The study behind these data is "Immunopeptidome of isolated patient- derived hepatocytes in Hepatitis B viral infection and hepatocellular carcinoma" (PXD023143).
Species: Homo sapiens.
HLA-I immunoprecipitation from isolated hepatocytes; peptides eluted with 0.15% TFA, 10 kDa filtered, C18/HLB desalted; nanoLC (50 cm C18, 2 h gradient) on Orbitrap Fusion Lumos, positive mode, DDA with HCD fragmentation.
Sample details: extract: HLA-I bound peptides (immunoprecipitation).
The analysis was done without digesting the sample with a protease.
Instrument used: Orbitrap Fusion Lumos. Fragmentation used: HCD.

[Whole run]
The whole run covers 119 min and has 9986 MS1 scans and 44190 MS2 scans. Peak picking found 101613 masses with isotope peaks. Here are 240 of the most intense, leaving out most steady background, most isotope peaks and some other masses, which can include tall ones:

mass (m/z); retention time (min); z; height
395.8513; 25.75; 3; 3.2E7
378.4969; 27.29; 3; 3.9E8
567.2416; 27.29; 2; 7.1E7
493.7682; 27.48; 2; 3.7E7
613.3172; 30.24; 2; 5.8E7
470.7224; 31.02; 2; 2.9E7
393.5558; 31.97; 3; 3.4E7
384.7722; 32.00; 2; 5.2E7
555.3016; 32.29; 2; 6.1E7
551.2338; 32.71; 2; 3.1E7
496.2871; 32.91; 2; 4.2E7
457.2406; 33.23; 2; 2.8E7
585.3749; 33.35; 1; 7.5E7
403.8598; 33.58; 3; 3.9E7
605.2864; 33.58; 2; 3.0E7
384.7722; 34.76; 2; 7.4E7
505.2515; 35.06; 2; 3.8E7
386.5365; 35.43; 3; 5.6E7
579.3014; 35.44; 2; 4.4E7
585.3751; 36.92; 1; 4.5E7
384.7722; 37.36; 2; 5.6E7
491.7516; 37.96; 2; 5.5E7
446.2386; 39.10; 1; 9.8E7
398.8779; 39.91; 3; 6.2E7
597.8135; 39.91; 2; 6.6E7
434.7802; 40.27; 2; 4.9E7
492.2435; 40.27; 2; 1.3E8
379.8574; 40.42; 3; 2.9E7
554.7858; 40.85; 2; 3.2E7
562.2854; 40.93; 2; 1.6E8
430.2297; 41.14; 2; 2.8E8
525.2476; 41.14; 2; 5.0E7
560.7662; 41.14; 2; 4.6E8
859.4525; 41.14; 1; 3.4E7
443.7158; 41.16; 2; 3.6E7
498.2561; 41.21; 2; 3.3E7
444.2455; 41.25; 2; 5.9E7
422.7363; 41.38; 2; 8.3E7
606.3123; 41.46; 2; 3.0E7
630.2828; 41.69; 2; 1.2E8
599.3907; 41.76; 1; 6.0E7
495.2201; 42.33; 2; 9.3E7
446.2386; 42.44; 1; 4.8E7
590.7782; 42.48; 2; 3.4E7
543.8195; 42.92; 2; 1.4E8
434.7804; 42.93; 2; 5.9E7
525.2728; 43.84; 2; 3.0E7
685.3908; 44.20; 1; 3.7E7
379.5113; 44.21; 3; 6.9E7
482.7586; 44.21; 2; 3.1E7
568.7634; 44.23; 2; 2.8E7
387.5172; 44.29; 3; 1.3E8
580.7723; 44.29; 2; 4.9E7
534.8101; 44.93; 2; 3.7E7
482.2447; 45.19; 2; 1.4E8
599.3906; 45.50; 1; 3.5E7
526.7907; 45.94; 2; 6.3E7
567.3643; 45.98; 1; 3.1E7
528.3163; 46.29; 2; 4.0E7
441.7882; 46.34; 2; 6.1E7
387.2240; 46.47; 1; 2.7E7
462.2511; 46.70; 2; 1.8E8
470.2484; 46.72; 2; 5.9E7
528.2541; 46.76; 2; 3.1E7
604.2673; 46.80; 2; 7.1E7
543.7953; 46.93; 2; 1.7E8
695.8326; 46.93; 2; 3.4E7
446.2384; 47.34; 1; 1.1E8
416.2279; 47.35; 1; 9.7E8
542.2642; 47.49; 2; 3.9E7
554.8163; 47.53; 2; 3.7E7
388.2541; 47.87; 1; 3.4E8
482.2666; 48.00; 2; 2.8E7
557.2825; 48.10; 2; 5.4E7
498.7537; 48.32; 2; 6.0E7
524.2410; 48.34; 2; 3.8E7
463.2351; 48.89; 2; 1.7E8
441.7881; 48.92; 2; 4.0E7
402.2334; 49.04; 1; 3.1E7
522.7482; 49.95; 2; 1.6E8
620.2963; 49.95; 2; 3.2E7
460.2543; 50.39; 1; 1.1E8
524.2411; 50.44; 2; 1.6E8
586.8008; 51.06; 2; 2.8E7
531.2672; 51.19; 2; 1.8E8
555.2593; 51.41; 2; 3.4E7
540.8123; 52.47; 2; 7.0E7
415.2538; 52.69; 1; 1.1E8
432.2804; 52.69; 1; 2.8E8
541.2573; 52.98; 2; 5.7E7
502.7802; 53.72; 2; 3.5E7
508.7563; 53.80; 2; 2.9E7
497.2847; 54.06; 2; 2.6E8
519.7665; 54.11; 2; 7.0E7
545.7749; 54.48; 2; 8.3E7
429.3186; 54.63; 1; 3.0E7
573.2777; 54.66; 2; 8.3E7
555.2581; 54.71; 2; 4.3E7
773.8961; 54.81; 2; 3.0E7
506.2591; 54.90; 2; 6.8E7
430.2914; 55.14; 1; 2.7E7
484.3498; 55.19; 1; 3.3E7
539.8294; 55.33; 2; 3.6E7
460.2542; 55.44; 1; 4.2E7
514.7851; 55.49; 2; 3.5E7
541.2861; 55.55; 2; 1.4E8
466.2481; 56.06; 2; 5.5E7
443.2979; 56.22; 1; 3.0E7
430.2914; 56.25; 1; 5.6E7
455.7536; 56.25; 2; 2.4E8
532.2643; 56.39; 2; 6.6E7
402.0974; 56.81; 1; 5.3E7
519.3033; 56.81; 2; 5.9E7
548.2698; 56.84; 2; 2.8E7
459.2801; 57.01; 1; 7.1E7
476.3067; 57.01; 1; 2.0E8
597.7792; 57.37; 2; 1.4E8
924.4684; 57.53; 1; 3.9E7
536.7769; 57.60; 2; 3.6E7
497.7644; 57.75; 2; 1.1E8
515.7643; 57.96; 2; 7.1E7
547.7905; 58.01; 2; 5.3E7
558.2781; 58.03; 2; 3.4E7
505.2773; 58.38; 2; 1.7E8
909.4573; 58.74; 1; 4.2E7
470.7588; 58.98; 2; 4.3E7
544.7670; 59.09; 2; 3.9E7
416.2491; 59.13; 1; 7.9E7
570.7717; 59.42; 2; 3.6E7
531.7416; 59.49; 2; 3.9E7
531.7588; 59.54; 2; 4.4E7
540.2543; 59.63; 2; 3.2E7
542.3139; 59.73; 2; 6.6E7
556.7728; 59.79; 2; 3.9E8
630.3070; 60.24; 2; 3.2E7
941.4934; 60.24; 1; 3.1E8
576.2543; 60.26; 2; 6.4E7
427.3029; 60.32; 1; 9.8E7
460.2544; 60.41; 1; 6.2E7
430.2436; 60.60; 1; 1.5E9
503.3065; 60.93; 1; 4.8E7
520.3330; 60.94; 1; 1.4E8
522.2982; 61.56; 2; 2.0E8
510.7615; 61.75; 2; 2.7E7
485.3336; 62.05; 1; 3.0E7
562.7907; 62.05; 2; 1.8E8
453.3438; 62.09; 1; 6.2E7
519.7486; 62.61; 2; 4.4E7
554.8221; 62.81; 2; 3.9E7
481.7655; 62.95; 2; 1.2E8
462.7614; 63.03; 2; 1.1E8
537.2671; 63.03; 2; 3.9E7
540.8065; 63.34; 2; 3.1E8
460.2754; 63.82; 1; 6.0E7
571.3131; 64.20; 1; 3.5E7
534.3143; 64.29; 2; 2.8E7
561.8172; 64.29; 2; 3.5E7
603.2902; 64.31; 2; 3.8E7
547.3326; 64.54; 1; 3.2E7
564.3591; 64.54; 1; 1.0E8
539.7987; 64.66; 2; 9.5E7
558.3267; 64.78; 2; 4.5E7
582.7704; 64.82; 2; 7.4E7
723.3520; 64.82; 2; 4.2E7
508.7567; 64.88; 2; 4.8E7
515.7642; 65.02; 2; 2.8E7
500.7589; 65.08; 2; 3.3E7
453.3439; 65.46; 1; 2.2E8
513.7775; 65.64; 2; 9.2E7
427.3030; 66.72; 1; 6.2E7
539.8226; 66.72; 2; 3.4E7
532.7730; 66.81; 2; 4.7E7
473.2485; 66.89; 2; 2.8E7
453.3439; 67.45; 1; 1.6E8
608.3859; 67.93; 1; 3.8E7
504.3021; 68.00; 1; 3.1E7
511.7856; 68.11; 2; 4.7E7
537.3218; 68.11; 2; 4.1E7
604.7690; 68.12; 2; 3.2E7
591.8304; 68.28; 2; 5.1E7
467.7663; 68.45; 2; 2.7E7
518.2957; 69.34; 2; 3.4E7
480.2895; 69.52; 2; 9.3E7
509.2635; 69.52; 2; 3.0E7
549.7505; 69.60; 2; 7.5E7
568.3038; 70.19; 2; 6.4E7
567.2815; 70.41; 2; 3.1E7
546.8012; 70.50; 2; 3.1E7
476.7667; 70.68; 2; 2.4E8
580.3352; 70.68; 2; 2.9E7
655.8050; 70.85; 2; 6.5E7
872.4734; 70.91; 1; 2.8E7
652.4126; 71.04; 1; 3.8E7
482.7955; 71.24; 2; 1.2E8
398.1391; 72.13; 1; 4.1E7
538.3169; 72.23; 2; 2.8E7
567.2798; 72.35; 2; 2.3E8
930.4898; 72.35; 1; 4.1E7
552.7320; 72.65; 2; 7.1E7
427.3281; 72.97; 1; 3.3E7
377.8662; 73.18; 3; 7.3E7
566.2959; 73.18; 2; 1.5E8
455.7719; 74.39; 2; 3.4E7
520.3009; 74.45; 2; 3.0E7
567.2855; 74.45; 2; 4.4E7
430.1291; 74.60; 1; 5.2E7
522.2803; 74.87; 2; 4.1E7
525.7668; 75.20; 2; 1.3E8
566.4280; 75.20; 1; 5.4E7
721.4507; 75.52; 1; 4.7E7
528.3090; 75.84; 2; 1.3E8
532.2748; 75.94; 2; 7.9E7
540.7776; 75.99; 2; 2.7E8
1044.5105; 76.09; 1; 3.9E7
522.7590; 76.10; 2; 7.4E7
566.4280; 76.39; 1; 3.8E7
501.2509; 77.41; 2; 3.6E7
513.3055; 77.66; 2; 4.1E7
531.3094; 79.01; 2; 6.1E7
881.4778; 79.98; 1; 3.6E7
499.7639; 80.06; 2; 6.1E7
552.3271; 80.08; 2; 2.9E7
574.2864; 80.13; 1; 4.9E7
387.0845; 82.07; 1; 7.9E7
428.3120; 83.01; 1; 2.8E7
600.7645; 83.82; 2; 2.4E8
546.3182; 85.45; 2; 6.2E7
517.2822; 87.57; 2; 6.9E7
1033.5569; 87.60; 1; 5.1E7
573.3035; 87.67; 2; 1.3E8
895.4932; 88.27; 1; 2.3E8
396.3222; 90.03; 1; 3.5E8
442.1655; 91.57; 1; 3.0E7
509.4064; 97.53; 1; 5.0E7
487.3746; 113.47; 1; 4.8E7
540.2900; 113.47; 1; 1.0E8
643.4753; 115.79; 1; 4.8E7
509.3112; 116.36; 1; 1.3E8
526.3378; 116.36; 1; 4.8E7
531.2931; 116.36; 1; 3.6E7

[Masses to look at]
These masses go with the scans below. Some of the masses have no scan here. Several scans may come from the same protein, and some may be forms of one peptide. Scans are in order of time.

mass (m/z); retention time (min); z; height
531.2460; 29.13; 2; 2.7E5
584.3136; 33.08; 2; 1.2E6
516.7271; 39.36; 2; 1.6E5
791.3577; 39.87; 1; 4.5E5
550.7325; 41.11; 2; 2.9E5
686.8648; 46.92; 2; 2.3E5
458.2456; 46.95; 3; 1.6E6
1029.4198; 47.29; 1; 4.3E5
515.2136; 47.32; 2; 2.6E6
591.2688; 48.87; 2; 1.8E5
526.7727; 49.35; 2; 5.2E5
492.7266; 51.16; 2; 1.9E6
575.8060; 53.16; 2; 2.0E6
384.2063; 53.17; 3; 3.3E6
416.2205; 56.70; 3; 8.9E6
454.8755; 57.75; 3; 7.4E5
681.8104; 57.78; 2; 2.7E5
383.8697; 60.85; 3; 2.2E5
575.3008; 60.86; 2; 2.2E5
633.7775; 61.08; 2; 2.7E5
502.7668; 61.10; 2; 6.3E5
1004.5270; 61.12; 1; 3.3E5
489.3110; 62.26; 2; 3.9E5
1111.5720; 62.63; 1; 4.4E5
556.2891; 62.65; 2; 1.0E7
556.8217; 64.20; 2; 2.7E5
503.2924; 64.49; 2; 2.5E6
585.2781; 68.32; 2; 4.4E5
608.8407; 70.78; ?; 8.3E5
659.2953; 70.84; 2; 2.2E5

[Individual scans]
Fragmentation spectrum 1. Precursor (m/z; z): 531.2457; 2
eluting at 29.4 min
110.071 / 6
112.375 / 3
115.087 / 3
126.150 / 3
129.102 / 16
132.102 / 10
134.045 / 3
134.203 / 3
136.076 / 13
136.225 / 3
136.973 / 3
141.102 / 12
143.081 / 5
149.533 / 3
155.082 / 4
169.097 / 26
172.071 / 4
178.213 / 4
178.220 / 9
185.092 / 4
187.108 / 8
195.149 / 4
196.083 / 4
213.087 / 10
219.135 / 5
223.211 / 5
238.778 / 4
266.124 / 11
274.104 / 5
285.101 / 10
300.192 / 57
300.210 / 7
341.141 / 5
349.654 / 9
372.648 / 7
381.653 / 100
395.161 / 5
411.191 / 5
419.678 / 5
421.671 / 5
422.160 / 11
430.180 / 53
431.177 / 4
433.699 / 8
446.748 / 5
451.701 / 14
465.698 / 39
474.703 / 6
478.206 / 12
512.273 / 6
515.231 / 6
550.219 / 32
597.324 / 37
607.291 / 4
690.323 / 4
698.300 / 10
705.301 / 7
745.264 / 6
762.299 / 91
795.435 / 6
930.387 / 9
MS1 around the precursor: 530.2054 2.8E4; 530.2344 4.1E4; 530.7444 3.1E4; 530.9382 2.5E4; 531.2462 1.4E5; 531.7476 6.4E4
Assignments:
y1 +L	132.102
y3 +PA	300.192
y5 +PD	512.273
b2 +M(ox)H	285.101
b3 +H	422.160
b4 +Q	550.219
b6 +PD	762.299
b6++	381.653
b7++ +P	430.180
b8 +A	930.387
b8++	465.698
b6-CH4SO	698.300
b6-H2O++	372.648
PA-CO internal	141.102
PA internal	169.097
PD-CO internal	185.092
PD internal	213.087
HQ internal	266.124
HQPD internal	478.206
immonium H	110.071
Likeliest peptide: M(ox)HHQPDPAL (prob. 0.99)

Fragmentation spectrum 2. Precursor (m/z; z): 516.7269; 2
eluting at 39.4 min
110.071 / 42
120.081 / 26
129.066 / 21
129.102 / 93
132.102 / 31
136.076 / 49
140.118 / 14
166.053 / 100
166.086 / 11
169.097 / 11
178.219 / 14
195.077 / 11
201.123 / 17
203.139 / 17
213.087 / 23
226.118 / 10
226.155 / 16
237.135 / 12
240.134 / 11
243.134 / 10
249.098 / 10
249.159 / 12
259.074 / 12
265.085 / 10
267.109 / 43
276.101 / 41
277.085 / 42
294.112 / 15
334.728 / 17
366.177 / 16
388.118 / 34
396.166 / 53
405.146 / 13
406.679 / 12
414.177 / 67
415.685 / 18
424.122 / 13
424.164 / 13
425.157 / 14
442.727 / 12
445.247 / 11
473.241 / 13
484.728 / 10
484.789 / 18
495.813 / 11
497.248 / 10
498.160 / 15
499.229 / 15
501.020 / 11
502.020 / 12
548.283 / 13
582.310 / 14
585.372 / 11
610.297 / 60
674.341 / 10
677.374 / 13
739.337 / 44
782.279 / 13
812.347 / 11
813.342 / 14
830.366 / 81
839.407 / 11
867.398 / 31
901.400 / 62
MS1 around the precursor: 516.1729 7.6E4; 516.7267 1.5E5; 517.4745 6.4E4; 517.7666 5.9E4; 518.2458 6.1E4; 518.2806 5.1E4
Assignments:
y1 +M(ox)	166.053
y2 +Q	294.112
b2 +HE	267.109
b3 +F	414.177
b5 +PV	610.297
b6 +E	739.337
b7 +Q	867.398
y2-H2O	276.101
y2-NH3	277.085
y3-H2O	405.146
b2-H2O	249.098
b3-H2O	396.166
a7	839.407
precursor-CH4SO++	484.728
EFPV internal	473.241
immonium H	110.071
immonium F	120.081
Likeliest peptide: HEFPVEQM(ox) (prob. 0.99)

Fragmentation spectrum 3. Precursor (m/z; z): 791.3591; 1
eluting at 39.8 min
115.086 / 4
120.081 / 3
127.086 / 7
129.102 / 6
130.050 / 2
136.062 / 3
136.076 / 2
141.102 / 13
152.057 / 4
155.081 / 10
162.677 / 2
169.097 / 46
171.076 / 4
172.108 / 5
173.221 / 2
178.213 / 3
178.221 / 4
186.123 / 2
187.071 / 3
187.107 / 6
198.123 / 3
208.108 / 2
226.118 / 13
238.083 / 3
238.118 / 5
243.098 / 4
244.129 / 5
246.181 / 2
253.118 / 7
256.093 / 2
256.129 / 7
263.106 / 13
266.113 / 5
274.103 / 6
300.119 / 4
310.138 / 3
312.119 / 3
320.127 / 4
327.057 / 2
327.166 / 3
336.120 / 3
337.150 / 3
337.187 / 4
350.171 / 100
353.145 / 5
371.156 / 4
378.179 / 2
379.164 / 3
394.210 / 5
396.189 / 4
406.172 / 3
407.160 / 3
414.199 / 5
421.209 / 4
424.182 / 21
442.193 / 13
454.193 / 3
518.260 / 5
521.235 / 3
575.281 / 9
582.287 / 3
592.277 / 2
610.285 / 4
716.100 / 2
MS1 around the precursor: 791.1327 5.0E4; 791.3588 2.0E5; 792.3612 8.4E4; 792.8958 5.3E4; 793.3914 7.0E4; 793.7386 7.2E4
Assignments:
y2 +AY	253.118
y3 +P	350.171
y4 +A	421.209
y5 +P	518.260
y6 +G	575.281
b3 +SEG	274.103
b4 +P	371.156
b5 +A	442.193
b7 +PA	610.285
b4-H2O	353.145
b5-H2O	424.182
b6-H2O	521.235
b7-H2O	592.277
a5	414.199
a7	582.287
GP-CO internal	127.086
PA-CO internal	141.102
GP internal	155.081
PA internal	169.097
EG internal	187.071
GPA internal	226.118
PAPA internal	337.187
immonium Y	136.076
Likeliest peptide: SEGPAPAY (prob. 0.95)

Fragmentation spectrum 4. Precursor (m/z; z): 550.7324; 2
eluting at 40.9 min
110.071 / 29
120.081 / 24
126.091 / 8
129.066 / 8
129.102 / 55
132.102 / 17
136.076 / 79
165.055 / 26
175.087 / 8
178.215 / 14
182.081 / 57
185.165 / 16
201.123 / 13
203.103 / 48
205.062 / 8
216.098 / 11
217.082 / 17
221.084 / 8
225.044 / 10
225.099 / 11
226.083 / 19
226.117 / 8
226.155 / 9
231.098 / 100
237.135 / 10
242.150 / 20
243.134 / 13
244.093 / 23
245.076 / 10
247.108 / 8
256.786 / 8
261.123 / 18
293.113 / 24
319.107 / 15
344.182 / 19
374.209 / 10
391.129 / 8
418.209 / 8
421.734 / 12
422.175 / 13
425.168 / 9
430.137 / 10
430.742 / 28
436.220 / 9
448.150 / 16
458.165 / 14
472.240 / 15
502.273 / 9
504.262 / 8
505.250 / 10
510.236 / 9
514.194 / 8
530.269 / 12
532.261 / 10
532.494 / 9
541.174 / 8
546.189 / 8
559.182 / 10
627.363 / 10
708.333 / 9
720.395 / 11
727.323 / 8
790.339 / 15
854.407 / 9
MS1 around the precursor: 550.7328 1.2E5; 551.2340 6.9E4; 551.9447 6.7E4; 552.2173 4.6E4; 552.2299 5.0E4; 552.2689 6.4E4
Assignments:
y1 +Y	182.081
y3 +NE	425.168
b2 +TE	231.098
b3 +L	344.182
b4 +Q	472.240
b7 +GM(ox)N	790.339
y2-H2O	293.113
a2	203.103
GM(ox)N internal	319.107
M(ox)NE internal	391.129
GM(ox)NE internal	448.150
immonium Y	136.076
Likeliest peptide: TELQGM(ox)NEY (prob. 0.99)

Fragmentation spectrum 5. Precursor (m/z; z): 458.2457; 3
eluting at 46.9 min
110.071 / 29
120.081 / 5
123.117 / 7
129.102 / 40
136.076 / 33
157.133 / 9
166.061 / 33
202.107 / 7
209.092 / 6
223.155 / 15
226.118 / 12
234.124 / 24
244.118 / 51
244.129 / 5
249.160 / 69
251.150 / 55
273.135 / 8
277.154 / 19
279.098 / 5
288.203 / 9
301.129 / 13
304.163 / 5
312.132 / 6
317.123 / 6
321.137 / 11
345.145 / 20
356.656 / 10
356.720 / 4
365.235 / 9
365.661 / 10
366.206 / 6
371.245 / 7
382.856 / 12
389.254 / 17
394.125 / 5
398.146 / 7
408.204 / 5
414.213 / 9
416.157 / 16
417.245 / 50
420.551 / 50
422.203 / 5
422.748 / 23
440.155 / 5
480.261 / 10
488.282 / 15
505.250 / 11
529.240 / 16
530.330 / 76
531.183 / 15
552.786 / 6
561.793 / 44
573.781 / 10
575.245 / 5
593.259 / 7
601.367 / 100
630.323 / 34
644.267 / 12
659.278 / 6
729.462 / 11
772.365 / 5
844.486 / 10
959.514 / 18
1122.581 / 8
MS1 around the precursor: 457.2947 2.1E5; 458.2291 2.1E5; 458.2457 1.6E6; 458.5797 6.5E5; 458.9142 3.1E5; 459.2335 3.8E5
Assignments:
y2 +RL	288.203
y3 +E	417.245
y4 +I	530.330
y5 +A	601.367
y6 +K	729.462
y6++	365.235
y7 +D	844.486
y7++	422.748
y8 +D	959.514
y8++	480.261
y9 +Y	1122.581
y9++	561.793
y10++ +H	630.323
y10+++	420.551
b2 +IH	251.150
b3 +Y	414.213
b4 +D	529.240
b5 +D	644.267
b6 +K	772.365
b7++ +A	422.203
y6-NH3++	356.720
y9-H2O++	552.786
a2	223.155
DK internal	244.129
HY-CO internal	273.135
YD internal	279.098
HY internal	301.129
YDD internal	394.125
HYD internal	416.157
HYDD internal	531.183
immonium H	110.071
immonium Y	136.076
Likeliest peptide: IHYDDKAIERL (prob. 0.99)

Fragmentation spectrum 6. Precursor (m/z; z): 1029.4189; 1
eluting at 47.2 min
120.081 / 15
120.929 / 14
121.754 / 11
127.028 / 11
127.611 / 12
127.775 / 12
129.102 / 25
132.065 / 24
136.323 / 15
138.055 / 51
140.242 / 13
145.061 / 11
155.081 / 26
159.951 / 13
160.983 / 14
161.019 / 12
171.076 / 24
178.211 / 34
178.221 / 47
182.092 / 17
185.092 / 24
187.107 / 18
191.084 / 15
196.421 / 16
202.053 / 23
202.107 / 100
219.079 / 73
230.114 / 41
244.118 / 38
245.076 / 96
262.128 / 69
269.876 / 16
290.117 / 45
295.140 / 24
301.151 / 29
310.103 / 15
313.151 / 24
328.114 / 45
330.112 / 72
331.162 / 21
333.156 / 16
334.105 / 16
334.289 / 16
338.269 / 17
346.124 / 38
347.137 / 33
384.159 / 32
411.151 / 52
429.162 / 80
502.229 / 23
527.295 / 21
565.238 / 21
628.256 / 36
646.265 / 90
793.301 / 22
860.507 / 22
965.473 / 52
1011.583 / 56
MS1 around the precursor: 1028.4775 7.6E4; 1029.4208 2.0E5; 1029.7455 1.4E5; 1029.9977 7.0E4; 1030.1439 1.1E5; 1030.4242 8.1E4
Assignments:
y3 +M(ox)AF	384.159
b2 +DE	245.076
b3 +T	346.124
b6 +TQA	646.265
b7 +M(ox)	793.301
b4-H2O	429.162
b6-H2O	628.256
AM(ox)A internal	290.117
TQA internal	301.151
TTQ-H2O internal	313.151
TTQ internal	331.162
QAM(ox) internal	347.137
immonium F	120.081
Likeliest peptide: DETTQAM(ox)AF (prob. 0.99)

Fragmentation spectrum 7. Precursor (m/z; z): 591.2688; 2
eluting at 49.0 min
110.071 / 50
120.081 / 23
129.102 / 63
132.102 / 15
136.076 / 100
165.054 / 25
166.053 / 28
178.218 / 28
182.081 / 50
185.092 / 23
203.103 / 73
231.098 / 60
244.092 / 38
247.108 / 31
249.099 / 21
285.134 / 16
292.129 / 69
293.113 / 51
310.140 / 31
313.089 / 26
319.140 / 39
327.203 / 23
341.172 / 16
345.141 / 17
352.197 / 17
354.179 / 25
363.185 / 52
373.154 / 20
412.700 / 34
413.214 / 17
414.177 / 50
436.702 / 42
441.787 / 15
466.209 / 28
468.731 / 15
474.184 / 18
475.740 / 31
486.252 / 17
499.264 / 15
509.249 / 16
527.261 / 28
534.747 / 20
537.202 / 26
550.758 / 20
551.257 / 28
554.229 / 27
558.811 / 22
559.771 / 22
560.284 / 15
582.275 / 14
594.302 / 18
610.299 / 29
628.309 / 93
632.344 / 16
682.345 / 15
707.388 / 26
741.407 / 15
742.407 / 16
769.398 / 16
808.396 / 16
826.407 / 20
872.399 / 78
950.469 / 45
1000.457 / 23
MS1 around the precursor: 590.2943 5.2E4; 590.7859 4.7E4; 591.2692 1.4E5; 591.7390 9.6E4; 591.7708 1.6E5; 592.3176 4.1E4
Assignments:
y1 +Y	182.081
y2 +Q	310.140
y4 +PM(ox)	554.229
b3 +FEH	414.177
b4 +I	527.261
b5 +T	628.309
b6++ +P	363.185
b7 +M(ox)	872.399
b7++	436.702
b8 +Q	1000.457
y2-H2O	292.129
y2-NH3	293.113
y4-NH3	537.202
b4-H2O	509.249
b5-H2O	610.299
b6-H2O++	354.179
b7-CH4SO	808.396
a4	499.264
HIT internal	352.197
PM(ox)Q internal	373.154
immonium H	110.071
immonium F	120.081
immonium Y	136.076
Likeliest peptide: FEHITPM(ox)QY (prob. 0.99)

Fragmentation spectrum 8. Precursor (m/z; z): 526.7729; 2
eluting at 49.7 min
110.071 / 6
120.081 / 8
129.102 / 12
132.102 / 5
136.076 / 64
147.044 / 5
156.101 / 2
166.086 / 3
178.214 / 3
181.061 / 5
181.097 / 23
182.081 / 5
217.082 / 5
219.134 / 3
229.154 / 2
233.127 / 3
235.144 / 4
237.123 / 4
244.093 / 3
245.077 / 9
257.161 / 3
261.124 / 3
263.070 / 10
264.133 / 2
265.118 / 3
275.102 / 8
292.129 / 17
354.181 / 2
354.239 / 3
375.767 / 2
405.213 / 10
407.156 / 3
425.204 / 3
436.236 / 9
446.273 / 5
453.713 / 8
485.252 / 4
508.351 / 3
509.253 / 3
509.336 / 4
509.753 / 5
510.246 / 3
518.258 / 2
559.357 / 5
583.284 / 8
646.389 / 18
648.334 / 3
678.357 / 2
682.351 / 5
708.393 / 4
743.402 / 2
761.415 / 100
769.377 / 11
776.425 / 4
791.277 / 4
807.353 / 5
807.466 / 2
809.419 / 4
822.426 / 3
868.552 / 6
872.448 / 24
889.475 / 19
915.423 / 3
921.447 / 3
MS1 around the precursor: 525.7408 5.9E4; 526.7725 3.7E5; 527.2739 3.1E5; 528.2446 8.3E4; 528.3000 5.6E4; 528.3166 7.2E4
Assignments:
y1 +I	132.102
y2 +S	219.134
y4 +RA	446.273
y5 +L	559.357
y6 +S	646.389
y7 +D	761.415
y8 +Q	889.475
b2 +YQ	292.129
b3 +D	407.156
b8	921.447
y7-H2O	743.402
y8-NH3	872.448
y8-H2O++	436.236
b2-NH3	275.102
a2	264.133
precursor-NH3++	518.258
QD internal	244.093
immonium Y	136.076
Likeliest peptide: YQDSLRASI (prob. 0.99)

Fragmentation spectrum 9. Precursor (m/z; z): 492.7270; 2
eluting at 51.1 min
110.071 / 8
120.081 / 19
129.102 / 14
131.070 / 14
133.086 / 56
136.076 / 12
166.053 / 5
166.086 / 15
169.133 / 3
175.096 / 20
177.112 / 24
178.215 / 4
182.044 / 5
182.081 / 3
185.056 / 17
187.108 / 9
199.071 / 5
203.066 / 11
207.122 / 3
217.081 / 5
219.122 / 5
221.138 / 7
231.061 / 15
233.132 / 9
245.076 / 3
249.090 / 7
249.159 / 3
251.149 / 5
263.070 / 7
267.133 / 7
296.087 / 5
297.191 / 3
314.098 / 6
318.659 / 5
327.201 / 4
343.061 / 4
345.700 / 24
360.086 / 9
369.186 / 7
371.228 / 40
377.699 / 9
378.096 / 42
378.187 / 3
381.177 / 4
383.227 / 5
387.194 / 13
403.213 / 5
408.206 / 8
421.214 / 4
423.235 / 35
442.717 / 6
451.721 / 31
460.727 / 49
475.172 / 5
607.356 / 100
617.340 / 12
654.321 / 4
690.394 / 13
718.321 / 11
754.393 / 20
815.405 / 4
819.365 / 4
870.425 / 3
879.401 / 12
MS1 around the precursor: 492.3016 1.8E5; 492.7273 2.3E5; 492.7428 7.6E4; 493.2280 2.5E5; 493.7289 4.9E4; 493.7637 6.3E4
Assignments:
y1 +F	166.086
y2 +T	267.133
y3 +R	423.235
y5 +LA	607.356
y6 +M(ox)	754.393
y6++	377.699
b2 +DD	231.061
b3 +M(ox)	378.096
b6 +LAR	718.321
b7 +T	819.365
y6-CH4SO	690.394
y6-CH4SO++	345.700
y6-NH3++	369.186
b3-CH4SO	314.098
b3-H2O	360.086
b6-CH4SO	654.321
a2	203.066
precursor-CH4SO++	460.727
immonium F	120.081
Likeliest peptide: DDM(ox)LARTF (prob. 0.99)

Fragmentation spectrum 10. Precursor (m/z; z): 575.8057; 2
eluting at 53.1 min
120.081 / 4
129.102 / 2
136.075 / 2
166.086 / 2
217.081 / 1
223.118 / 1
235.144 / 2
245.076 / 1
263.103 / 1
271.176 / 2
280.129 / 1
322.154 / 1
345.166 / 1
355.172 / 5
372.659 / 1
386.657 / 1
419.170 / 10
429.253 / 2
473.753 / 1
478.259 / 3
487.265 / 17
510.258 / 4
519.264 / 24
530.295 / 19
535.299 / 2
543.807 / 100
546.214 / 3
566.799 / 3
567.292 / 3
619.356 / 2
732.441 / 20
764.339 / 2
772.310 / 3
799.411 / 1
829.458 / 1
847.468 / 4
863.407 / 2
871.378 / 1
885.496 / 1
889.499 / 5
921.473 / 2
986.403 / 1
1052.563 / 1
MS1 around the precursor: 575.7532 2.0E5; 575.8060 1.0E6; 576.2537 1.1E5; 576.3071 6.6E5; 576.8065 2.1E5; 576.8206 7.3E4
Assignments:
y6	732.441
y7 +D	847.468
b3 +M(ox)RD	419.170
b6 +PTF	764.339
b7 +V	863.407
b8++ +R	510.258
y2-NH3	271.176
y7-H2O	829.458
b3-CH4SO	355.172
b7-CH4SO	799.411
precursor-CH4SO++	543.807
precursor-H2O++	566.799
precursor-NH3++	567.292
immonium F	120.081
Likeliest peptide: M(ox)RDPTFVRL (prob. 0.99)

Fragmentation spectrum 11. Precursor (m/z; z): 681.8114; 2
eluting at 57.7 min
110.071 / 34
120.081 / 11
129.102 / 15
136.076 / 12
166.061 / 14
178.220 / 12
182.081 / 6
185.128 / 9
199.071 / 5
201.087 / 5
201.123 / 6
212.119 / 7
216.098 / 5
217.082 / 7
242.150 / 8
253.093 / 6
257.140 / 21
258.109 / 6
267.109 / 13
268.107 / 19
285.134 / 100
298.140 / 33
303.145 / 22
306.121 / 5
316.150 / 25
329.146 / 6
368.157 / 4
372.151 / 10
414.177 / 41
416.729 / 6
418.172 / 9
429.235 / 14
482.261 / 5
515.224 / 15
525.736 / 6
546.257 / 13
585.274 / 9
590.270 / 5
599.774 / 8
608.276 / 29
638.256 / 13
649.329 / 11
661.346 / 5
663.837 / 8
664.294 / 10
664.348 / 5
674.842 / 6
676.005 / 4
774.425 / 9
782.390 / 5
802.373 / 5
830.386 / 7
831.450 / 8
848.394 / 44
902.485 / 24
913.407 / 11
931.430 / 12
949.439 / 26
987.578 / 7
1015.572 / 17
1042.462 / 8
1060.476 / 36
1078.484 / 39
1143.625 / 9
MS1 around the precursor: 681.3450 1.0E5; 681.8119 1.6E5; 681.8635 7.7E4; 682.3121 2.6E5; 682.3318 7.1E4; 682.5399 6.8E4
Assignments:
y2 +HF	303.145
y3 +D	418.172
y5 +GY	638.256
y7 +PL	848.394
y8 +T	949.439
y9 +E	1078.484
y10++ +H	608.276
b2 +FH	285.134
b3 +E	414.177
b4 +T	515.224
b7 +PLG	782.390
b9 +YD	1060.476
y7-H2O	830.386
y8-H2O	931.430
b9-H2O	1042.462
b10-H2O++	590.270
a2	257.140
DH internal	253.093
HE internal	267.109
HET internal	368.157
PLGYD internal	546.257
immonium H	110.071
immonium F	120.081
immonium Y	136.076
Likeliest peptide: FHETPLGYDHF (prob. 0.99)

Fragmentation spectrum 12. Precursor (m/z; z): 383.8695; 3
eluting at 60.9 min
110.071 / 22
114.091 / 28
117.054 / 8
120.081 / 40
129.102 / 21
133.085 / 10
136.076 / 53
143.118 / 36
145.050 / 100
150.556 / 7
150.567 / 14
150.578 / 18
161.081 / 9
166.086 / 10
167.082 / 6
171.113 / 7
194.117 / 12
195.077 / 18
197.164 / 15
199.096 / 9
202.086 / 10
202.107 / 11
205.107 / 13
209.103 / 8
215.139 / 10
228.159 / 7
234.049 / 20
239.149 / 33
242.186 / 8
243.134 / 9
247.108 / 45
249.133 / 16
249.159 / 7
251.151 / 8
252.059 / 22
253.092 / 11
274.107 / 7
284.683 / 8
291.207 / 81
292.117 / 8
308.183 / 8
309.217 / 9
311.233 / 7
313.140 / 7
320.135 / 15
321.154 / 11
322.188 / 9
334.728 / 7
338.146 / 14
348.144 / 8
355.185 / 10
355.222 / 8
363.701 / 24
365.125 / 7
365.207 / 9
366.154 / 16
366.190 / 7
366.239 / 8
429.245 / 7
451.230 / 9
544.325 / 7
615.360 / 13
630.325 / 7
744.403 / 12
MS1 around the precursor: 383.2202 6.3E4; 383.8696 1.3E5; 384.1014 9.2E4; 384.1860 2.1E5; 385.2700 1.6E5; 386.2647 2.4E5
Assignments:
y1 +F	166.086
y4 +HLK	544.325
y5 +A	615.360
y5++	308.183
y6 +E	744.403
y7++ +L	429.245
y6-H2O++	363.701
immonium H	110.071
immonium F	120.081
immonium Y	136.076
Likeliest peptide: EYLEAHLKF (prob. 0.99)

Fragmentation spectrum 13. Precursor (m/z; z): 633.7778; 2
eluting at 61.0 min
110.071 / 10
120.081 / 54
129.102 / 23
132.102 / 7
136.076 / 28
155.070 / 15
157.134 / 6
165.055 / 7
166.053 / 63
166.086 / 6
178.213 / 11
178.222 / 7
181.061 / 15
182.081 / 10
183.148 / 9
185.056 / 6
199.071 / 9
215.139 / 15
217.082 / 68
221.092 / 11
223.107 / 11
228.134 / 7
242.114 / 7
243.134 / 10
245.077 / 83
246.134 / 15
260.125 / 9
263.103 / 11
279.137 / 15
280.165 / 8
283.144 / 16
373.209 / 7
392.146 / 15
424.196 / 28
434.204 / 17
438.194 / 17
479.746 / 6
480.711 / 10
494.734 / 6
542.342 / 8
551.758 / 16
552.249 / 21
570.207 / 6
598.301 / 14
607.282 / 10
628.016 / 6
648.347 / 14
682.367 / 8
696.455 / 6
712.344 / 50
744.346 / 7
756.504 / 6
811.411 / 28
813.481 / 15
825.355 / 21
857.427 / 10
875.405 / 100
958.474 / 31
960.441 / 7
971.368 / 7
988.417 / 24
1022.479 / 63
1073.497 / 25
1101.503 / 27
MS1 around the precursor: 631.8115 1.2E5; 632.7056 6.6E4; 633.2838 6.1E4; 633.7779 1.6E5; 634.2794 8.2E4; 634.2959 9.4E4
Assignments:
y1 +M(ox)	166.053
y2 +I	279.137
y4 +RY	598.301
y5 +N	712.344
y6 +Y	875.405
y7 +F	1022.479
b2 +DE	245.077
b3 +F	392.146
b6 +YNR	825.355
b7 +Y	988.417
b8 +I	1101.503
y2-CH4SO	215.139
y5-CH4SO	648.347
y6-CH4SO	811.411
y7-CH4SO	958.474
a2	217.082
immonium F	120.081
immonium Y	136.076
Likeliest peptide: DEFYNRYIM(ox) (prob. 0.99)

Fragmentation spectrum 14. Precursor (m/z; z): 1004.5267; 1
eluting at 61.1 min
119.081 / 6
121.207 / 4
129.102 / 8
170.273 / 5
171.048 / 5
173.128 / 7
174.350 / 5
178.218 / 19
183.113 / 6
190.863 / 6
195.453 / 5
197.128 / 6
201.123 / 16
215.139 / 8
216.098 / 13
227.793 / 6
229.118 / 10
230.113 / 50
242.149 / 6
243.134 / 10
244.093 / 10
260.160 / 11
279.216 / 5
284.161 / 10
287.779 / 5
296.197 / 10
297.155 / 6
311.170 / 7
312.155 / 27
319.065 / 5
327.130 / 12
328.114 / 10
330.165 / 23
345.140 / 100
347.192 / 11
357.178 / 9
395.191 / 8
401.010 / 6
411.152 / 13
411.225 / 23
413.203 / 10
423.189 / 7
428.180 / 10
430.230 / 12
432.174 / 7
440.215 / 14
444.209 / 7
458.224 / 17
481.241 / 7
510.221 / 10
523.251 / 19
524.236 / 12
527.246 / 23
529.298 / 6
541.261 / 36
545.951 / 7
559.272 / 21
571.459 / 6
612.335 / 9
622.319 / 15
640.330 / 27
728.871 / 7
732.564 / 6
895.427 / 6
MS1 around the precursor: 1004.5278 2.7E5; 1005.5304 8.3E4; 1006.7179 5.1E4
Assignments:
y2 +QL	260.160
y3 +S	347.192
b2 +TQ	230.113
b3 +D	345.140
b4 +L	458.224
b5 +T	559.272
y2-H2O	242.149
y5-H2O	529.298
b4-H2O	440.215
b5-H2O	541.261
b6-H2O	640.330
a4	430.230
DLT-H2O internal	312.155
DLT internal	330.165
QDL internal	357.178
Likeliest peptide: TQDLTVSQL (prob. 0.99)

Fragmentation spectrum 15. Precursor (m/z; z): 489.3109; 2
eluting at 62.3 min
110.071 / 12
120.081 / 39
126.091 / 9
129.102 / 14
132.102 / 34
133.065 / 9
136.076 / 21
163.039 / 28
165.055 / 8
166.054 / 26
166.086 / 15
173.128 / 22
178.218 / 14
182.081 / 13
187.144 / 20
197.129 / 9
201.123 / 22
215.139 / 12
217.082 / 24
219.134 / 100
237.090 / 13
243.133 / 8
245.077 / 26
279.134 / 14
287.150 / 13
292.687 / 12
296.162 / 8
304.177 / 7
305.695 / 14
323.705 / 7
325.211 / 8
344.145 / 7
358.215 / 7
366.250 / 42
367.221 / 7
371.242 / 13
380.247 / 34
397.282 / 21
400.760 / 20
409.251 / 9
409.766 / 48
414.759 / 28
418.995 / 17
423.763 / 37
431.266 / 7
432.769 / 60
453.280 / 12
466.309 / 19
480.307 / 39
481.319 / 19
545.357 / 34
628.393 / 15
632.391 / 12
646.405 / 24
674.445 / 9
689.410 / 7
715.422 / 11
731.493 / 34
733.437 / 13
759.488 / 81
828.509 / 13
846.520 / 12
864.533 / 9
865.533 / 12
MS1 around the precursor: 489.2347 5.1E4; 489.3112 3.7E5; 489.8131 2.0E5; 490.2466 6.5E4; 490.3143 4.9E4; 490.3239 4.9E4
Assignments:
y1 +L	132.102
y2 +S	219.134
y6	674.445
b2 +FR	304.177
b4 +LK	545.357
b5 +T	646.405
b5++	323.705
b6 +L	759.488
b6++	380.247
b7 +S	846.520
b7++	423.763
y2-H2O	201.123
b2-NH3	287.150
b5-H2O	628.393
b6-H2O++	371.242
b7-H2O	828.509
b7-H2O++	414.759
a6	731.493
precursor-H2O++	480.307
TL-CO internal	187.144
TL-H2O internal	197.129
TL internal	215.139
immonium F	120.081
Likeliest peptide: FRLKTLSL (prob. 0.99)

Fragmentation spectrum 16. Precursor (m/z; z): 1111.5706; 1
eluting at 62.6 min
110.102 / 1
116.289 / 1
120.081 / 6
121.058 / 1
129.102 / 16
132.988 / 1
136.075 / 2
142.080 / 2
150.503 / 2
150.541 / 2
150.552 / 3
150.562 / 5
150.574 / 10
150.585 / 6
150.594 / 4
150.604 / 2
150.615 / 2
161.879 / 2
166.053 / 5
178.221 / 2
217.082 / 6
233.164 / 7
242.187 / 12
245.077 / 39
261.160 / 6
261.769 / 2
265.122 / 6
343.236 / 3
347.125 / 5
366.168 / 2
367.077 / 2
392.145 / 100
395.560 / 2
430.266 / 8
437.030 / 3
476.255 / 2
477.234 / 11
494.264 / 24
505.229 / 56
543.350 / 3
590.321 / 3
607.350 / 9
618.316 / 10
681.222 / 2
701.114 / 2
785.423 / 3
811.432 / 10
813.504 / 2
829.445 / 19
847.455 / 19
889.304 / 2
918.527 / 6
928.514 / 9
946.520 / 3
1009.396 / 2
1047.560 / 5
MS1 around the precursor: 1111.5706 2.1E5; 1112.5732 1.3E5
Assignments:
y1 +M(ox)	166.053
y2 +V	265.122
y3 +T	366.168
y4 +K	494.264
y5 +I	607.350
b2 +DE	245.077
b3 +F	392.145
b4 +I	505.229
b5 +I	618.316
b7 +KT	847.455
b8 +V	946.520
y4-CH4SO	430.266
y4-H2O	476.255
y4-NH3	477.234
y5-CH4SO	543.350
y5-NH3	590.321
b7-H2O	829.445
b8-H2O	928.514
a2	217.082
a8	918.527
FI-CO internal	233.164
IK internal	242.187
FI internal	261.160
IKT internal	343.236
immonium F	120.081
Likeliest peptide: DEFIIKTVM(ox) (prob. 0.99)

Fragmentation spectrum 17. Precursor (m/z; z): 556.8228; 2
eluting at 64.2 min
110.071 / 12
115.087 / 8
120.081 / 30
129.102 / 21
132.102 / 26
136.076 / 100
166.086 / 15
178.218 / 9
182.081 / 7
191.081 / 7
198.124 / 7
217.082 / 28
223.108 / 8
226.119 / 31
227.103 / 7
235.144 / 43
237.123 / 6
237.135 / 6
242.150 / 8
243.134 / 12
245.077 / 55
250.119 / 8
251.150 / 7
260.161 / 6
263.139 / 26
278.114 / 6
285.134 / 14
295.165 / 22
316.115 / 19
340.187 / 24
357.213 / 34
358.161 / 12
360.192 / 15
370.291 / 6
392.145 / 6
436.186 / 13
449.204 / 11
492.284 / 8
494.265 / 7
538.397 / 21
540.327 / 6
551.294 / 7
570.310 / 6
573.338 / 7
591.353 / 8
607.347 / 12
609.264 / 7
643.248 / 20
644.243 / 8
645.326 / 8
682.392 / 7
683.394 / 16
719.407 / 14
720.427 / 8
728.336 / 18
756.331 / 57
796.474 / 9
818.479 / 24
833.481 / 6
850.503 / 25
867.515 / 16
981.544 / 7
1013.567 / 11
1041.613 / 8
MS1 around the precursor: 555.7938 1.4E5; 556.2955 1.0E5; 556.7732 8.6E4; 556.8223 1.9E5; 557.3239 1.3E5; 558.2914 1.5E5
Assignments:
y1 +I	132.102
y2 +Y	295.165
y7	850.503
y8 +Y	1013.567
b2 +VY	263.139
b4 +TK	492.284
b5 +V	591.353
b7 +IN	818.479
b8 +Y	981.544
y7-NH3	833.481
b5-H2O	573.338
a2	235.144
immonium Y	136.076
Likeliest peptide: VYTKVINYI (prob. 0.99)

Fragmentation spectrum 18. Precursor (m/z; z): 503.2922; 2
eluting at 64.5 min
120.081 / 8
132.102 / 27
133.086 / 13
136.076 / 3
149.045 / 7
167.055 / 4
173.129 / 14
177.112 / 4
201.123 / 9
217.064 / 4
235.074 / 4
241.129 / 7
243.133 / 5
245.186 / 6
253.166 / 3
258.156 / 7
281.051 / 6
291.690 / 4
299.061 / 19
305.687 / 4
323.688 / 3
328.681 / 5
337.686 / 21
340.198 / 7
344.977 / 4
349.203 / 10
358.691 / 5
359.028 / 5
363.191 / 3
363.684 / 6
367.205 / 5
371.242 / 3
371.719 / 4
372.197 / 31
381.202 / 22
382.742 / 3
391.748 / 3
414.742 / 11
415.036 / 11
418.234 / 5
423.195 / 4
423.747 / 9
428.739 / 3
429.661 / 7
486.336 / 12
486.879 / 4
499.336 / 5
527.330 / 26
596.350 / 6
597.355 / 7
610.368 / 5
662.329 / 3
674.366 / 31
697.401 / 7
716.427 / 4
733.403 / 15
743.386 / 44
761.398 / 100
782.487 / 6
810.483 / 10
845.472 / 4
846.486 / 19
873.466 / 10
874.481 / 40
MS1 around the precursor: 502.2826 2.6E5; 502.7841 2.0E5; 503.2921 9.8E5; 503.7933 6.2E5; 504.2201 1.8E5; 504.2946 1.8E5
Assignments:
y1 +I	132.102
y2 +L	245.186
b2 +TR	258.156
b3 +I	371.242
b5 +GV	527.330
b6 +M(ox)	674.366
b6++	337.686
b7 +S	761.398
b7++	381.202
b8 +L	874.481
b2-NH3	241.129
b6-CH4SO	610.368
b6-H2O++	328.681
b7-CH4SO	697.401
b7-H2O	743.386
b7-H2O++	372.197
b8-CH4SO	810.483
b8-H2O++	428.739
a5	499.336
a7	733.403
a8	846.486
SL-CO internal	173.129
SL internal	201.123
M(ox)S-H2O internal	217.064
M(ox)S internal	235.074
Likeliest peptide: TRIGVM(ox)SLI (prob. 0.99)

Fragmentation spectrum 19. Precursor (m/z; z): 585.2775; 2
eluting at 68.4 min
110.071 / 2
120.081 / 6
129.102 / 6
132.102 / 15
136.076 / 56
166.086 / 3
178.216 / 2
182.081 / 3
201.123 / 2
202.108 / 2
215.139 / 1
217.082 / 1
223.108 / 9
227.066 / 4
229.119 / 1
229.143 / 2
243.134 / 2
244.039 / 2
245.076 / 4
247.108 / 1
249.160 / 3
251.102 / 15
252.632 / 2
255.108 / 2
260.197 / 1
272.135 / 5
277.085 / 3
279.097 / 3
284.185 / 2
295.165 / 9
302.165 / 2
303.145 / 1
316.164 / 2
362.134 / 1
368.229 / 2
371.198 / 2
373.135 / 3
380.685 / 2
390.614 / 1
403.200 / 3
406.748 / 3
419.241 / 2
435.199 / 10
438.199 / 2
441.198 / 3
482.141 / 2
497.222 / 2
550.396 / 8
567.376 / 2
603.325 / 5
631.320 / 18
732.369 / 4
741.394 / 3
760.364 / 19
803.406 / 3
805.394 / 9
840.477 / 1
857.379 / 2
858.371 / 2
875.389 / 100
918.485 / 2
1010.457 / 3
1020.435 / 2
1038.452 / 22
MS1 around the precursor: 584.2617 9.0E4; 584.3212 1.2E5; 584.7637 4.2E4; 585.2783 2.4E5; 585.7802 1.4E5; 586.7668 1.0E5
Assignments:
y1 +L	132.102
y2 +Y	295.165
b2 +DR	272.135
b3 +Y	435.199
b5 +PV	631.320
b5++	316.164
b6 +E	760.364
b6++	380.685
b7 +D	875.389
b7++	438.199
b8 +Y	1038.452
b2-NH3	255.108
b7-H2O	857.379
b7-NH3	858.371
b8-H2O	1020.435
a5	603.325
a6	732.369
a8	1010.457
VE-CO internal	201.123
ED-CO internal	217.082
ED-H2O internal	227.066
VE internal	229.119
ED internal	245.076
DY-CO internal	251.102
DY internal	279.097
PVED internal	441.198
immonium Y	136.076
Likeliest peptide: DRYPVEDYL (prob. 0.95)

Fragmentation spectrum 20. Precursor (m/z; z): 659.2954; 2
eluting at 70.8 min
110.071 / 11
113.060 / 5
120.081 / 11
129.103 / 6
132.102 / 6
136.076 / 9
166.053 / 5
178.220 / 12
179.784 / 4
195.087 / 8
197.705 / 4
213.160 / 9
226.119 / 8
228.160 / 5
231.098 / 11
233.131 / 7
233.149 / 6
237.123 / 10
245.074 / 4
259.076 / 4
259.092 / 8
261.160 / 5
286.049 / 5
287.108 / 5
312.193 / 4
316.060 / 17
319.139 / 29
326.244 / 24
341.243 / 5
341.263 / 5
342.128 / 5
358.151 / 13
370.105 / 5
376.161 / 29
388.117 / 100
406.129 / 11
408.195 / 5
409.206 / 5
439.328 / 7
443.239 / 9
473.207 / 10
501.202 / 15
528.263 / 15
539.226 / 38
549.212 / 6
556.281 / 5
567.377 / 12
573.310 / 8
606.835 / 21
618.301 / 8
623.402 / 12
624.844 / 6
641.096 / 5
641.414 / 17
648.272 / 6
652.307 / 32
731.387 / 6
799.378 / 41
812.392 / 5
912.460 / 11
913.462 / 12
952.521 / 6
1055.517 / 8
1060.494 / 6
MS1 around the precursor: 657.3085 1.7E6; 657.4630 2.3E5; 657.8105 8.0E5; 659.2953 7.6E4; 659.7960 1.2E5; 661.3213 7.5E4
Assignments:
y2 +HY	319.139
y3 +G	376.161
y4 +Y	539.226
y5 +I	652.307
y6 +F	799.378
y7 +L	912.460
b2 +EE	259.092
b3 +M(ox)	406.129
y3-H2O	358.151
b3-CH4SO	342.128
b3-H2O	388.117
b4-H2O	501.202
b5-H2O	648.272
a2	231.098
GH internal	195.087
LF internal	261.160
M(ox)LF internal	408.195
immonium H	110.071
immonium F	120.081
immonium Y	136.076
y7 13C	913.462
Likeliest peptide: EEM(ox)LFIYGHY (prob. 0.99)

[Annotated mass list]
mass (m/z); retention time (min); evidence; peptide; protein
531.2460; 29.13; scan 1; M(ox)HHQPDPAL; USP24
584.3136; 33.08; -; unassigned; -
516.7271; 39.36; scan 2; HEFPVEQM(ox); HPS4
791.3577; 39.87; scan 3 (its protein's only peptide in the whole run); SEGPAPAY; COQ8A (rests on one peptide)
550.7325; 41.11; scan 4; TELQGM(ox)NEY; CHD4
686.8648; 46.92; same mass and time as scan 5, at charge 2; IHYDDKAIERL; CHD4
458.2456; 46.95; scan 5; IHYDDKAIERL; CHD4
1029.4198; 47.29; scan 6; DETTQAM(ox)AF; U2AF2
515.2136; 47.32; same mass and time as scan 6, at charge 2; DETTQAM(ox)AF; U2AF2
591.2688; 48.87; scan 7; FEHITPM(ox)QY; U2AF2
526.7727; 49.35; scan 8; YQDSLRASI; ABCB11
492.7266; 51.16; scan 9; DDM(ox)LARTF; ABCB11
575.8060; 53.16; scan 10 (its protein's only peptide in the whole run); M(ox)RDPTFVRL; DDX20 (rests on one peptide)
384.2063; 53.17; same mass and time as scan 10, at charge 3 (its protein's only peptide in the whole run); M(ox)RDPTFVRL; DDX20 (rests on one peptide)
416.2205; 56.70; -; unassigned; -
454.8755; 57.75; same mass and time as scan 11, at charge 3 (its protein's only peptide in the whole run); FHETPLGYDHF; PRKCH (rests on one peptide)
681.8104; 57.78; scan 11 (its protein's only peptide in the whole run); FHETPLGYDHF; PRKCH (rests on one peptide)
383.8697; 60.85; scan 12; EYLEAHLKF; USP24
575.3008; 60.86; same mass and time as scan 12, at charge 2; EYLEAHLKF; USP24
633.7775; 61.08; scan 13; DEFYNRYIM(ox); PPP4R3A
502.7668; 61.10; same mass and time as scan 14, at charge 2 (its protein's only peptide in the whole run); TQDLTVSQL; CEP43 (rests on one peptide)
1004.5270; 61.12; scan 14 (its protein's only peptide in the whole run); TQDLTVSQL; CEP43 (rests on one peptide)
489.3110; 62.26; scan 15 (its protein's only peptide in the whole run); FRLKTLSL; PLCG1 (rests on one peptide)
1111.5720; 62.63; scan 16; DEFIIKTVM(ox); PIP5K1C
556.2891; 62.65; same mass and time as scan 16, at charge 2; DEFIIKTVM(ox); PIP5K1C
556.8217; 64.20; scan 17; VYTKVINYI; MASP2
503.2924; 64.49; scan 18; TRIGVM(ox)SLI; CHD4
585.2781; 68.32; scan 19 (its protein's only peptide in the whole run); DRYPVEDYL; CHST15 (rests on one peptide)
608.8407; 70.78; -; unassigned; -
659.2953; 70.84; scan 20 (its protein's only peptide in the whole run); EEM(ox)LFIYGHY; DBI (rests on one peptide)

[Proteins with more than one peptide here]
- Scans 1 and 12: 2 peptides of Ubiquitin carboxyl-terminal hydrolase 24 (USP24, Q9UPU5). These scans cover residues 706-714 and 1662-1670 of its 2620 residues.
- Scans 4, 5 and 18: 3 peptides of Chromodomain-helicase-DNA-binding protein 4 (CHD4, Q14839). These scans cover residues 1247-1257, 1268-1276 and 1494-1502 of its 1912 residues.
- Scans 6 and 7: 2 peptides of Splicing factor U2AF 65 kDa subunit (U2AF2, P26368). These scans cover residues 99-107 and 206-214 of its 475 residues.
- Scans 8 and 9: 2 peptides of Bile salt export pump (ABCB11, O95342). These scans cover residues 675-682 and 687-695 of its 1321 residues.